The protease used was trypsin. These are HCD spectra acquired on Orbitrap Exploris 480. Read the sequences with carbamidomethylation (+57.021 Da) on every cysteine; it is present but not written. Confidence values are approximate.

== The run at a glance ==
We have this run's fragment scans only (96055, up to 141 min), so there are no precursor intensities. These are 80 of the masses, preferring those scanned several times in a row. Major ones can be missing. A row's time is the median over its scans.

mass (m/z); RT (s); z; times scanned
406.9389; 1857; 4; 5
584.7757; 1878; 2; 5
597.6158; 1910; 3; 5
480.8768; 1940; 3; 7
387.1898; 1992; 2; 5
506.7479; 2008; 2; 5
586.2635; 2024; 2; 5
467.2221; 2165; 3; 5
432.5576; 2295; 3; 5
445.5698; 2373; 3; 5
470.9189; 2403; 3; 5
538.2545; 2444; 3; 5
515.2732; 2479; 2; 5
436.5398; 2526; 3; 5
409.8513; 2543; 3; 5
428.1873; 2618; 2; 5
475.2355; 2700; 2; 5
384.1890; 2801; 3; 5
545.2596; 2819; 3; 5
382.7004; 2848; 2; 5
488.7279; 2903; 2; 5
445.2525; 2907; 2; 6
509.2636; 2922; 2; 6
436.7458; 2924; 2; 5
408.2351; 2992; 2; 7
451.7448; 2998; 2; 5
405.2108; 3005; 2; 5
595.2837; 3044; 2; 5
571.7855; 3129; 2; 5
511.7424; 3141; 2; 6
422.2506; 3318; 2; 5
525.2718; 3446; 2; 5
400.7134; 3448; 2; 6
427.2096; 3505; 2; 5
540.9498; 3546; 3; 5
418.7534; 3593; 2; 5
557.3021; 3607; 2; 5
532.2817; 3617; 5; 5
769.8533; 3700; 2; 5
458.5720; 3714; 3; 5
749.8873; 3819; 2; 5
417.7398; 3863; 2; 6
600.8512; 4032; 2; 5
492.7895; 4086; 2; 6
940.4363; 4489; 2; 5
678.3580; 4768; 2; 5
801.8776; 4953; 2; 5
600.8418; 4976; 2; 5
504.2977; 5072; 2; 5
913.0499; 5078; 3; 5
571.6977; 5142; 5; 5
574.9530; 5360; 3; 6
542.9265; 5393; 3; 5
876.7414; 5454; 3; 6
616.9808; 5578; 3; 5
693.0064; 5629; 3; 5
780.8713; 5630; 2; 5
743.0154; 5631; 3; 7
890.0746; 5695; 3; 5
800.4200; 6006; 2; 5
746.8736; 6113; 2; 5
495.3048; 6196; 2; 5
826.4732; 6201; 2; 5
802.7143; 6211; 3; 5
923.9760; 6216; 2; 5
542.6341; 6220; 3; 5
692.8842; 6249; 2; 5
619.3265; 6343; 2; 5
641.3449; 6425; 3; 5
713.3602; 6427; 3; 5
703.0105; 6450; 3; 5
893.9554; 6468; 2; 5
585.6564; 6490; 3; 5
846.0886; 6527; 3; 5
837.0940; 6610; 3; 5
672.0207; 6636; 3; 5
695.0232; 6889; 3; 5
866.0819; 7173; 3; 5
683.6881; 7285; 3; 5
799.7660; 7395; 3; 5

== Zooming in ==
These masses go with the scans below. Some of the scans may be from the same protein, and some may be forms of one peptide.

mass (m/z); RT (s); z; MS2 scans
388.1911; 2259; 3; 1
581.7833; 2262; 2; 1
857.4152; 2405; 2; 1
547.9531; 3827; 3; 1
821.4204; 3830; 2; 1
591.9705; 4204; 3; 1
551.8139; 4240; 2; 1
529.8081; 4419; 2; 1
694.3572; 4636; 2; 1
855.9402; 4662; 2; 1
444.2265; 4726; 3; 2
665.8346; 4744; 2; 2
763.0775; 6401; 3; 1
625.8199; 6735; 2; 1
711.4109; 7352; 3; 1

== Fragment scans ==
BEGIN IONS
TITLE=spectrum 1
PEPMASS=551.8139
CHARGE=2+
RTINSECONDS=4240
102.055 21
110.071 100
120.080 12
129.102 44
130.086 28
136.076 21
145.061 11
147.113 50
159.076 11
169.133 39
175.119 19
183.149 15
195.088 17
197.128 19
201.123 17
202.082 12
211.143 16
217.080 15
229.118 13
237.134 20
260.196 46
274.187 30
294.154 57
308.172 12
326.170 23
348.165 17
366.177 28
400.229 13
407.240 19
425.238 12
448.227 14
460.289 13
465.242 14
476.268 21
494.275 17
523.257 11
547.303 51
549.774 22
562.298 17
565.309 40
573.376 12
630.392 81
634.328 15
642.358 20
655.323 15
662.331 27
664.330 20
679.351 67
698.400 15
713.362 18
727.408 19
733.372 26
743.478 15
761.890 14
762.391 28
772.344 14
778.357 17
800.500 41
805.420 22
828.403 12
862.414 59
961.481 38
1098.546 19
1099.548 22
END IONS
Possible identities: {"SGGTGLGLTIAR": "90%"}
Interpreted peaks:
ion	m/z
y6	630.392
y8	800.500
y1	175.119
y7	743.478
y4	460.289
b3	202.082
y5	573.376
b2	145.061
Apparently also in the isolation window: VGHISANPVEVHVEADASELK, 4+, precursor 551.03. Ions: y1 147.113, y2 260.196, b3 294.154, b4 407.240, b5 494.275, b6 565.309, y6 662.331, b7 679.351, y7 733.372, y8 862.414, y9 961.481, y10 1098.546

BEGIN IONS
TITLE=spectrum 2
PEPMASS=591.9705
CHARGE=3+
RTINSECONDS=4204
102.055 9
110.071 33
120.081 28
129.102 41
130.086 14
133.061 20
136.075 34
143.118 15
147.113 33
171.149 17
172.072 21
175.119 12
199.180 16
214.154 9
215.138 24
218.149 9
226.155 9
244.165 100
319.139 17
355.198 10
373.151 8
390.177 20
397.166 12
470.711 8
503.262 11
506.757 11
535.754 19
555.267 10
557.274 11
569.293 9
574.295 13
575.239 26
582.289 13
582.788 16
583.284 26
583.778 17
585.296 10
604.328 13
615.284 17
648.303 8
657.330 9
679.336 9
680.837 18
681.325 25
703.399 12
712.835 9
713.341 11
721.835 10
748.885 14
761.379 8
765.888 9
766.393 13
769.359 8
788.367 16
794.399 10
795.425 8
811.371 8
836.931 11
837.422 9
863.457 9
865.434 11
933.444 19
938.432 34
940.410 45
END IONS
Possible identities: {"NATRVDFEHVADSIAK as its M+1 isotope": "99%"}
Interpreted peaks:
ion	m/z
y1-H2O	129.102
y1	147.113
immonium H	110.071
immonium F	120.081
b8	933.444
b9 2+	535.754
y1-NH3	130.086
y6	604.328
y7	703.399
b13-H2O 2+ isotope	713.341
b10 2+	585.296
b13 2+	721.835
y14 2+	794.399
b13-H2O 2+	712.835
immonium E	102.055
y2	218.149
b6	657.330

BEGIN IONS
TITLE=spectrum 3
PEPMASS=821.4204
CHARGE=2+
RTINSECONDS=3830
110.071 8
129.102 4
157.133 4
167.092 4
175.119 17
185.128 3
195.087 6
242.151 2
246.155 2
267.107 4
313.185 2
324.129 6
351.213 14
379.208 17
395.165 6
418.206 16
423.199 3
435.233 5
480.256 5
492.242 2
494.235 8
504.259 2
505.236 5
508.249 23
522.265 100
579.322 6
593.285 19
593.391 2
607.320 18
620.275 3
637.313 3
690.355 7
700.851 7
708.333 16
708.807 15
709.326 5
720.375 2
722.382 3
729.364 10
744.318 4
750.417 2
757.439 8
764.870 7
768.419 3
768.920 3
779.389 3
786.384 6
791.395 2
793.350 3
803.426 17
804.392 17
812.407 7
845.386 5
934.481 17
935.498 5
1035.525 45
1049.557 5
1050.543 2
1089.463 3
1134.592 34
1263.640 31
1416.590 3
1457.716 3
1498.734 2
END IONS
Possible identities: {"IAGHEVTLLDTSTER": "90%"}
Interpreted peaks:
ion	m/z
y9	1035.525
y10	1134.592
y11	1263.640
b5	508.249
y5	593.285
b6	607.320
b4	379.208
y8	934.481
y1	175.119
a4	351.213
y13 2+	729.364
immonium H	110.071
y14 2+	764.870
y12 2+	700.851
parent-H2O 2+	812.407
b7-H2O	690.355
internal AGHE	395.165
internal GHE	324.129
internal GH	195.087
a6	579.322
b10	1049.557
a5	480.256
internal GH-CO	167.092
a2	157.133
internal HE	267.107
internal GHEV	423.199
b2	185.128
y13	1457.716
b3	242.151
y4	492.242

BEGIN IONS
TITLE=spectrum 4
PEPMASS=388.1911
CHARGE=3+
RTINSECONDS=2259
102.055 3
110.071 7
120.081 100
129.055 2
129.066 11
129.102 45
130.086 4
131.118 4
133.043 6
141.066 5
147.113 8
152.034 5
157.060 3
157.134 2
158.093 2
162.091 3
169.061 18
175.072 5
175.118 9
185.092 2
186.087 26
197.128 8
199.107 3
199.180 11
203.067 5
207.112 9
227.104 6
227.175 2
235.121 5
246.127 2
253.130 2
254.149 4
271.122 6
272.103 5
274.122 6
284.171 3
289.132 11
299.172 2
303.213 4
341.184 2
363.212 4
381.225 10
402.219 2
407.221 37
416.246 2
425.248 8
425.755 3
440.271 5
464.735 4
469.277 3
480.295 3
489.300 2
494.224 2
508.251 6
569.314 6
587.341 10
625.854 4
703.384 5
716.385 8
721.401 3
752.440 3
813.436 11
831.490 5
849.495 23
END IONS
Possible identities: {"FSDPEFHKR": "99%"}
Interpreted peaks:
ion	m/z
immonium F	120.081
y6 2+	407.221
y6	813.436
y4	587.341
a2	207.112
y1	175.118
y5	716.385
immonium H	110.071
y8 2+	508.251
y3	440.271
y2	303.213
y7 2+	464.735
immonium E	102.055
y1-NH3	158.093
Apparently also in the isolation window: GQILCKPGSVKPHK, 4+, precursor 387.97. Ions: y1 147.113, b2 186.087, y2 284.171, b3 299.172, y3 381.225, y7 752.440, y8 849.495

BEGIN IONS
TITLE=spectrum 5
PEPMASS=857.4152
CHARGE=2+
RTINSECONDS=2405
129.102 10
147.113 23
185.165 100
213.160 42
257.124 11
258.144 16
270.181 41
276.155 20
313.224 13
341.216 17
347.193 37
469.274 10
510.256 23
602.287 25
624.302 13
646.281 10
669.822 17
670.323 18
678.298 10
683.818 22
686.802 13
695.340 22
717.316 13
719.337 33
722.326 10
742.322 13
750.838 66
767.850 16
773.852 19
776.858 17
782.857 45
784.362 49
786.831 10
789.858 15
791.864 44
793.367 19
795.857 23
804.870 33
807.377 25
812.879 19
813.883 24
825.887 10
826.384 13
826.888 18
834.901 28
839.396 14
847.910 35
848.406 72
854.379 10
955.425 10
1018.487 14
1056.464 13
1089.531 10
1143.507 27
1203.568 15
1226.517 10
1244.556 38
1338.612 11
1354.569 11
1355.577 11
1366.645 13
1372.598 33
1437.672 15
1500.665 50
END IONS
Possible identities: no confident match

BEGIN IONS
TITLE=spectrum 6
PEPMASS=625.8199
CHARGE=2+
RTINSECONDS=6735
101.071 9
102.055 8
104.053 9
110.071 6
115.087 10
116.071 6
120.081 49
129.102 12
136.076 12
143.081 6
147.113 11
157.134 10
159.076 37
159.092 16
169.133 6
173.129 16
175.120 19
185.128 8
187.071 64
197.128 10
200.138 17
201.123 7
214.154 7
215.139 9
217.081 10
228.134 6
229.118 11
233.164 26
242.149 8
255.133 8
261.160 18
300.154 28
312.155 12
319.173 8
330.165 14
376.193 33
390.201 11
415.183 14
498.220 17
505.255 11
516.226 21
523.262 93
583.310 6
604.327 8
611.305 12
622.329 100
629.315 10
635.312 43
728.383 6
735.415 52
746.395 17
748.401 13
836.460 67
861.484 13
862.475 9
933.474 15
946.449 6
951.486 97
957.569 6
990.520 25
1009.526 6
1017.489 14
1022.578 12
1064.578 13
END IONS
Possible identities: {"DALDTLVFGGSR": "99%"}
Interpreted peaks:
ion	m/z
y6	622.329
y9	951.486
y5	523.262
y8	836.460
b2	187.071
y7	735.415
immonium F	120.081
a2	159.076
y4	376.193
b3	300.154
b5	516.226
y1	175.120
b5-H2O	498.220
y9-H2O	933.474
b4	415.183
internal LDT	330.165
y10	1064.578
internal LDT-H2O	312.155
b6-H2O	611.305
y5-H2O	505.255
internal LD	229.118
internal DT	217.081
internal AL-CO	157.134
b6	629.315
internal TL-H2O	197.128
internal TL	215.139
y3	319.173
y6-H2O	604.327
internal AL	185.128
internal LD-CO	201.123
b7	728.383
Apparently also in the isolation window: FLELLPYAER, 2+, precursor 625.84. Ions: b2 261.160, b3 390.201, y5 635.312, y6 748.401, y7 861.484, y8 990.520

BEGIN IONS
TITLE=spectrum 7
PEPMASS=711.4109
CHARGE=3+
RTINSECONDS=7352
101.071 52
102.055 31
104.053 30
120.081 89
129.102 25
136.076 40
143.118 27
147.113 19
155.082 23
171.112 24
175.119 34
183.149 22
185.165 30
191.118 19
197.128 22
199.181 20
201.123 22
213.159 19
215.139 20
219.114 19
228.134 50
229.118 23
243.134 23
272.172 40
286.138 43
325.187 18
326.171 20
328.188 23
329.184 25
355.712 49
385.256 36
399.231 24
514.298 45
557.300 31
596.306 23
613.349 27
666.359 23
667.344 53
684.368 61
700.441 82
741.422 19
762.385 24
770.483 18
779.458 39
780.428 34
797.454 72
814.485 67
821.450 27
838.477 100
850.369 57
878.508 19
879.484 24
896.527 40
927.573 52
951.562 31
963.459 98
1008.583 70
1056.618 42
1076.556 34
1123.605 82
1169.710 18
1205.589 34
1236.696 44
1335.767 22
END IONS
Possible identities: {"LNTAAAAAIVIDGLQPVELPR": "99%"}
Interpreted peaks:
ion	m/z
y7	838.477
y10	1123.605
b9	797.454
y9	1008.583
b8	684.368
b8-NH3	667.344
immonium Q	101.071
b2	228.134
y6 2+	355.712
y4	514.298
y11	1236.696
internal IDG	286.138
b10	896.527
y2	272.172
y3	385.256
b9-NH3	780.428
y1	175.119
immonium E	102.055
y8	951.562
internal IV-CO	185.165
internal GL-CO	143.118
y7-NH3	821.450
b3	329.184
internal GL	171.112
internal VID	328.188
b8-H2O	666.359
internal EL	243.134
b7-NH3	596.306
internal ID	229.118
y12	1335.767
internal PV	197.128
internal ID-CO	201.123
internal PVE	326.171
internal EL-CO	215.139
internal IV	213.159
b10-H2O	878.508
internal QPV	325.187
Apparently also in the isolation window: AFGEKDMALLEINPLIVMK, 3+, precursor 711.39. Ions: y1 147.113, b2 219.114, y6 700.441, y7 814.485, y8 927.573, b9 963.459, y9 1056.618, b11 1205.589

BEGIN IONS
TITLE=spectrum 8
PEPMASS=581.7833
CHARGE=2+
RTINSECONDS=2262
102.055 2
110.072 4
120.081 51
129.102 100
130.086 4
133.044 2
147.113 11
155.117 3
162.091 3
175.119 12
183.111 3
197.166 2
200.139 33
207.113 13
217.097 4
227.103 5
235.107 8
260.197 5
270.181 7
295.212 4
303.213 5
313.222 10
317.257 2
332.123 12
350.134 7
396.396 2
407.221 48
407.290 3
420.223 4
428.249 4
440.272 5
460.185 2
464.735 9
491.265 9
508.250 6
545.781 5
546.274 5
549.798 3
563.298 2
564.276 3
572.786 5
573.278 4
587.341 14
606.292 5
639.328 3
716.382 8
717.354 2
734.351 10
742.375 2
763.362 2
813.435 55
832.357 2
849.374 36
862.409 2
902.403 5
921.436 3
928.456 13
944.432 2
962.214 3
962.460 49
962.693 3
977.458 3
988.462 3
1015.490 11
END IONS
The same neutral mass as scan 4, in a different charge state and at about the same time. Shared peaks include that scan's y2, y3, y4, y5, y6, y6 2+, y7 2+ and y8 2+.
Possible identities: {"FSDPEFHKR": "99%"}
Interpreted peaks:
ion	m/z
y6	813.435
immonium F	120.081
y6 2+	407.221
y4	587.341
y7	928.456
a2	207.113
b3-H2O	332.123
y1	175.119
y8	1015.490
y7 2+	464.735
y5	716.382
b2	235.107
b3	350.134
y8 2+	508.250
y2	303.213
internal PE	227.103
y3	440.272
b2-H2O	217.097
immonium H	110.072
internal PEFHK	639.328
immonium E	102.055

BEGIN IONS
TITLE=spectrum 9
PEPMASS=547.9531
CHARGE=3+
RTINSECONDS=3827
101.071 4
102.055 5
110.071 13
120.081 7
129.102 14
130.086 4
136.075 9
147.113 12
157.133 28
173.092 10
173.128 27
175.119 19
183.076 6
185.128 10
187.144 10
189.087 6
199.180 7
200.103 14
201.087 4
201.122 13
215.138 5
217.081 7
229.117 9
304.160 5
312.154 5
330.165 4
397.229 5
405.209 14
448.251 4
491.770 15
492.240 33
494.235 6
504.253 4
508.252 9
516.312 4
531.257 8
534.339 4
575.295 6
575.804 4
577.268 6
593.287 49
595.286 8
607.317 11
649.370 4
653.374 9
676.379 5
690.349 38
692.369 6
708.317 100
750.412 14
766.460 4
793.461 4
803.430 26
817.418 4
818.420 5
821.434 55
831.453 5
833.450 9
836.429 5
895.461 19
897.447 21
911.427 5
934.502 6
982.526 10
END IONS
Same neutral mass as scan 3, in a different charge state and at about the same time. The peaks in common include scan 3's b2, b5, b6, y1, y4 and y5.
Possible identities: {"IAGHEVTLLDTSTER": "99%"}
Interpreted peaks:
ion	m/z
y6	708.317
y5	593.287
b7-H2O	690.349
y4	492.240
a2	157.133
b8-H2O	803.430
y1	175.119
y3	405.209
immonium H	110.071
b6	607.317
internal TL-CO	187.144
b2	185.128
internal EV	229.117
b5	508.252
internal DT	217.081
internal TS	189.087
immonium E	102.055
internal TL	215.138
y2	304.160
b11 2+	575.804
Apparently also in the isolation window: LSEIHAVAGAK, 2+, precursor 548.31. Ions: y1 147.113, b2 201.122, b3 330.165, y6 516.312, y7 653.374, b7 750.412, y8 766.460, y10 982.526

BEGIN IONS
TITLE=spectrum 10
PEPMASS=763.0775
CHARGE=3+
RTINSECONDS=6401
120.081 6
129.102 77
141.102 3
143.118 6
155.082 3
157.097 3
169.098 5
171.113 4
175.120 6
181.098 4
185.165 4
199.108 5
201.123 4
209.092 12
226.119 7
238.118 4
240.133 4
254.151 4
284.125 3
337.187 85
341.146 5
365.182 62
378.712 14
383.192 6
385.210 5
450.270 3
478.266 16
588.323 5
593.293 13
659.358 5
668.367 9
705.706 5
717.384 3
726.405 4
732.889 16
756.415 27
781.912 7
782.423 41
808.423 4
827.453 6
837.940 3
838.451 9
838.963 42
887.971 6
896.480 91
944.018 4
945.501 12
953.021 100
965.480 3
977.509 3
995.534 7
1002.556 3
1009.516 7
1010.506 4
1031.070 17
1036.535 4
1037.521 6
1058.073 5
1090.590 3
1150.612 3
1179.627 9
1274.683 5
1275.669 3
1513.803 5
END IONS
Possible identities: {"EPGVLDIVERPSPAAPAAGWVR": "99%"}
Interpreted peaks:
ion	m/z
y18 2+	953.021
y17 2+	896.480
internal PAAP	337.187
internal GV-CO	129.102
b4-H2O	365.182
y16 2+	838.963
y15 2+	782.423
y7	756.415
y20 2+	1031.070
b5-H2O	478.266
y14 2+	732.889
y7 2+	378.712
b6-H2O	593.293
b2-H2O	209.092
y12	1179.627
y13 2+	668.367
y10	995.534
y8	827.453
b4	383.192
y17-NH3 2+	887.971
y1	175.120
y6	659.358
y5	588.323
a2	199.108
internal PA	169.098
b15-H2O	1513.803
internal GVLD	385.210
b12-H2O	1274.683
y18-H2O 2+	944.018
internal PAA	240.133
internal PGV	254.151
internal PA-CO	141.102
b3	284.125
b12-NH3	1275.669
y19 2+	1002.556
internal GV	157.097
internal PG	155.082
b10-H2O	1090.590

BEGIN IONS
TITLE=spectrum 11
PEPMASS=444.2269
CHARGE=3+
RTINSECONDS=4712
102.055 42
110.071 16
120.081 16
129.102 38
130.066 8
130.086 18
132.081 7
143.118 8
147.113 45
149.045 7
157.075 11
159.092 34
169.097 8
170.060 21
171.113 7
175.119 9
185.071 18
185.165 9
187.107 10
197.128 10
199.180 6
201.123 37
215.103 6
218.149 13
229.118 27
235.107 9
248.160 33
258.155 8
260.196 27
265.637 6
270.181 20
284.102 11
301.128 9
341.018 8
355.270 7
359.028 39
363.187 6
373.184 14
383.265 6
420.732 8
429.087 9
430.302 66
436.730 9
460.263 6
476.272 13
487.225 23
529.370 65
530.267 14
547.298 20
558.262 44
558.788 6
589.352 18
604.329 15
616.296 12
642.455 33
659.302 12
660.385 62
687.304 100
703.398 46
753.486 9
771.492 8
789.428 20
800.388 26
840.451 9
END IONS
Possible identities: {"VDFEHVADSIAK": "99%"}
Interpreted peaks:
ion	m/z
y7	703.398
y1	147.113
immonium E	102.055
y1-H2O	129.102
y2-NH3	201.123
y1-NH3	130.086
immonium F	120.081
immonium H	110.071
y6	604.329
y2	218.149
y11 2+	616.296
a2	187.107
y8	840.451
y8 2+	420.732
b2	215.103
y10 2+	558.788
Apparently also in the isolation window: TRDGGAEIVGLLK, 3+, precursor 443.59. Ions: b2 258.155, y2 260.196, b3 373.184, y4 430.302, b5 487.225, y5 529.370, b6 558.262, y6 642.455, b7 687.304, y7 771.492, b8 800.388

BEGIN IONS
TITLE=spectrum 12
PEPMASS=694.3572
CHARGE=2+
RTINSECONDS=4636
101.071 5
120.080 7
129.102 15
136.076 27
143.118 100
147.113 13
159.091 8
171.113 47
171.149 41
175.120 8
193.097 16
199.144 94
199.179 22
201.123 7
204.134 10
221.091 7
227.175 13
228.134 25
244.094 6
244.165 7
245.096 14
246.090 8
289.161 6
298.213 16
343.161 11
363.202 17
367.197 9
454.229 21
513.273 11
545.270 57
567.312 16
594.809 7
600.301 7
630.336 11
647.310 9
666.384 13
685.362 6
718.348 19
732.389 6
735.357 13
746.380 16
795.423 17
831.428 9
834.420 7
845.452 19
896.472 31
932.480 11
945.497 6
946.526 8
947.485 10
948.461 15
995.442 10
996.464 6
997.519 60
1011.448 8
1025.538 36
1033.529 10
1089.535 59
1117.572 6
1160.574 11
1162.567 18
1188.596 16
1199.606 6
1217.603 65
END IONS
Possible identities: {"AVGYTTEVLSYGK": "99%"}
Interpreted peaks:
ion	m/z
a2	143.118
y11	1217.603
y9	997.519
b2	171.113
y8	896.472
immonium Y	136.076
b3	228.134
y4	454.229
y7	795.423
y5	567.312
y1-H2O	129.102
y6	666.384
y1	147.113
y10	1160.574
y2	204.134
y3	367.197
y11-H2O 2+	600.301
Apparently also in the isolation window: LIETTISINDNR, 2+, precursor 694.87. Ions: y1 175.120, b2 227.175, y2 289.161, y6 718.348, y7 831.428, y8 932.480, y9 1033.529, y10 1162.567

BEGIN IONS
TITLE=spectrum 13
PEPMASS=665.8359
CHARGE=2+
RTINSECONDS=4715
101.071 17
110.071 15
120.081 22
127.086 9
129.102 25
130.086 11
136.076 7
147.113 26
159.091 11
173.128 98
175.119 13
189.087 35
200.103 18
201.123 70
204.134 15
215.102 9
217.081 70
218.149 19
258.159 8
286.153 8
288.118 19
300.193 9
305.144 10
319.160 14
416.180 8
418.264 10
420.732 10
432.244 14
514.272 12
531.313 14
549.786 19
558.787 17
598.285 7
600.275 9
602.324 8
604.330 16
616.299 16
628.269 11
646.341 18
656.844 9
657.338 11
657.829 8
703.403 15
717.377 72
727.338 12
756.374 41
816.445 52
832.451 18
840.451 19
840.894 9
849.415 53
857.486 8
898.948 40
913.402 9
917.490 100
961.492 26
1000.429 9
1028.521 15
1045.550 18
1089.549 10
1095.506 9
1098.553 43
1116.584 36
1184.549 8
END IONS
The same neutral mass as scan 11, at another charge and at about the same time. Shared peaks include that scan's y1, y2, y6, y7, y8, y8 2+, y10 2+ and y11 2+.
Possible identities: {"VDFEHVADSIAK": "99%"}
Interpreted peaks:
ion	m/z
y2-NH3	201.123
y10-H2O	1098.553
y1	147.113
y1-H2O	129.102
immonium F	120.081
y10-H2O 2+	549.786
y8	840.451
y2	218.149
y10 2+	558.787
y6	604.330
y11 2+	616.299
immonium H	110.071
y7	703.403
b6	727.338
y1-NH3	130.086
b5	628.269
y8 2+	420.732
y4	418.264
b8	913.402
b9	1000.429
a5	600.275
b2	215.102
b10-H2O	1095.506
b11	1184.549
Apparently also in the isolation window: SEAQTVADVLDGK, 2+, precursor 666.83. Ions: y2 204.134, b2 217.081, b3 288.118, y3 319.160, y4 432.244, y5 531.313, y6 646.341, y7 717.377, y8 816.445, y9 917.490, y10 1045.550, y11 1116.584

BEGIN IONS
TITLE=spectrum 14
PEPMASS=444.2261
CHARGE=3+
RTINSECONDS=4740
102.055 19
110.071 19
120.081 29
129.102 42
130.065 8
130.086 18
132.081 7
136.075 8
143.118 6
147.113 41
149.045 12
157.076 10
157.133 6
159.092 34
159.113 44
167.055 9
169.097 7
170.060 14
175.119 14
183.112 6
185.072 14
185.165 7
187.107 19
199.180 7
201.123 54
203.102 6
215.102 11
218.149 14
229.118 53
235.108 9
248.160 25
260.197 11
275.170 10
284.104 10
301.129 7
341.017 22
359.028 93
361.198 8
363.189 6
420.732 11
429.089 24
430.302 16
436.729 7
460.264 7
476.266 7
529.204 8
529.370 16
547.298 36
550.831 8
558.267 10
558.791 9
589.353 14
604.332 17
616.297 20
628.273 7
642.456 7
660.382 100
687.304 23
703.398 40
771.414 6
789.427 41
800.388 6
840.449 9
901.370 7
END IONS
The same neutral mass as scan 13, at another charge and at about the same time. The peaks in common include that scan's y1, y2, y6, y7, y8, y8 2+, y10 2+ and y11 2+.
Possible identities: {"VDFEHVADSIAK": "99%"}
Interpreted peaks:
ion	m/z
y2-NH3	201.123
y1-H2O	129.102
y1	147.113
y7	703.398
immonium F	120.081
y11 2+	616.297
immonium E	102.055
a2	187.107
immonium H	110.071
y1-NH3	130.086
y6	604.332
y2	218.149
y8 2+	420.732
b2	215.102
y8	840.449
y10 2+	558.791
internal DFEH	529.204
b5	628.273
Apparently also in the isolation window: TRDGGAEIVGLLK, 3+, precursor 443.59. Ions: y2 260.197, y4 430.302, y5 529.370, b6 558.267, y6 642.456, b7 687.304, b8 800.388

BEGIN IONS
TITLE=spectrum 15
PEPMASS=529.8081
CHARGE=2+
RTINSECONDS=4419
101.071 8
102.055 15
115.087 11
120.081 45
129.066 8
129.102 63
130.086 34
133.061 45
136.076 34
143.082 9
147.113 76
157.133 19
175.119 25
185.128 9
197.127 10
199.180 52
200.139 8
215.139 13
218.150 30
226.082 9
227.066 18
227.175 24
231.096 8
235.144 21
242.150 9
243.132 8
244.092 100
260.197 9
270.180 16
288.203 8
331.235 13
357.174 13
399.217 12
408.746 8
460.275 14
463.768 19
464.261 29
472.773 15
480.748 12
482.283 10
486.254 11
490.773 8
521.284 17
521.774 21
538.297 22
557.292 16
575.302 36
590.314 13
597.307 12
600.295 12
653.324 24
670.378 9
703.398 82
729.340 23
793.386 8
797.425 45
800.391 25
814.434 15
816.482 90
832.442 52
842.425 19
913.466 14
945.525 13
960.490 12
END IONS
Possible identities: {"LLELTQDVK": "99%"}
Interpreted peaks:
ion	m/z
y6	703.398
y1	147.113
y1-H2O	129.102
y7	832.442
a2	199.180
y1-NH3	130.086
y8-H2O 2+	464.261
b2	227.175
y7-H2O	814.434
immonium E	102.055
y5	590.314
y8	945.525
immonium Q	101.071

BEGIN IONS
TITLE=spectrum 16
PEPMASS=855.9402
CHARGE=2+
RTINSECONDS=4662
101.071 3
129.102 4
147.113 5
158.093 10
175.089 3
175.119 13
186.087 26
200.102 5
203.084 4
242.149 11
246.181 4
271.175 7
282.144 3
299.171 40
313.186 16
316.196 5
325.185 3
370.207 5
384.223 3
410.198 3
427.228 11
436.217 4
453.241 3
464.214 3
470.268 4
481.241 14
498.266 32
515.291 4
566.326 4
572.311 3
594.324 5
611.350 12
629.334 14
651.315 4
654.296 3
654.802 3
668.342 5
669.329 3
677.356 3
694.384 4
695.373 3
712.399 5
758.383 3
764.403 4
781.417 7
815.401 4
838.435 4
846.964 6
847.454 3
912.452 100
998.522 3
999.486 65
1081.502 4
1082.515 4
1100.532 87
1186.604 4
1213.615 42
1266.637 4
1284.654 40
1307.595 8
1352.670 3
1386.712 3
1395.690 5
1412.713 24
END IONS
Possible identities: {"NALQALTSPGEGGPGSVR": "99%"}
Interpreted peaks:
ion	m/z
y10	912.452
y12	1100.532
y11	999.486
y13	1213.615
b3	299.171
y14	1284.654
b5	498.266
b2	186.087
y15	1412.713
internal ALQ	313.186
b5-NH3	481.241
y7	629.334
y1	175.119
b6	611.350
internal LQ	242.149
b4	427.228
a2	158.093
a3	271.175
b8-H2O	781.417
b7	712.399
b6-NH3	594.324
internal QA	200.102
y15-NH3	1395.690
y12-H2O	1082.515
y5	515.291
y14-H2O	1266.637
b7-H2O	694.384
y9	815.401
b7-NH3	695.373
immonium Q	101.071
b4-NH3	410.198
internal ALQA	384.223
y6	572.311
y8	758.383
b3-NH3	282.144

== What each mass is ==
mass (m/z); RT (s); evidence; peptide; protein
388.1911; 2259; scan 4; FSDPEFHKR; Alcohol dehydrogenase (Q1MLZ5)
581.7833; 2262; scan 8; FSDPEFHKR; Alcohol dehydrogenase (Q1MLZ5)
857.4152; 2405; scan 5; unknown; -
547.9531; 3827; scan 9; IAGHEVTLLDTSTER; Alcohol dehydrogenase (Q1MLZ5)
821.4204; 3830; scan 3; IAGHEVTLLDTSTER; Alcohol dehydrogenase (Q1MLZ5)
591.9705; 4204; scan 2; NATRVDFEHVADSIAK as its M+1 isotope; Alcohol dehydrogenase (Q1MLZ5)
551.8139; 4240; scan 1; SGGTGLGLTIAR; regM
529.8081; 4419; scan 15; LLELTQDVK; regM
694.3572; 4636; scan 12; AVGYTTEVLSYGK; regM
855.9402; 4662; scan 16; NALQALTSPGEGGPGSVR; regM
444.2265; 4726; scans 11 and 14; VDFEHVADSIAK; Alcohol dehydrogenase (Q1MLZ5)
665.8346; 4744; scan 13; VDFEHVADSIAK; Alcohol dehydrogenase (Q1MLZ5)
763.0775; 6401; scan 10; EPGVLDIVERPSPAAPAAGWVR; Alcohol dehydrogenase (Q1MLZ5)
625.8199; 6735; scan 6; DALDTLVFGGSR; regM
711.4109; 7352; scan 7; LNTAAAAAIVIDGLQPVELPR; regM

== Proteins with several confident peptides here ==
- Scans 1, 6, 7, 12, 15 and 16: 6 peptides of histidine kinase (regM, Q1MM55, Rhizobium johnstonii). These scans cover residues 68-88, 140-151, 317-329, 342-350, 390-407 and 449-460 of its 504 residues.
- Scans 2, 3, 4, 8, 9, 10, 11, 13 and 14: 5 peptides of Alcohol dehydrogenase (RL0515, Q1MLZ5, Rhizobium johnstonii). These scans cover residues 8-29, 181-195, 266-274 and 283-298 of its 339 residues.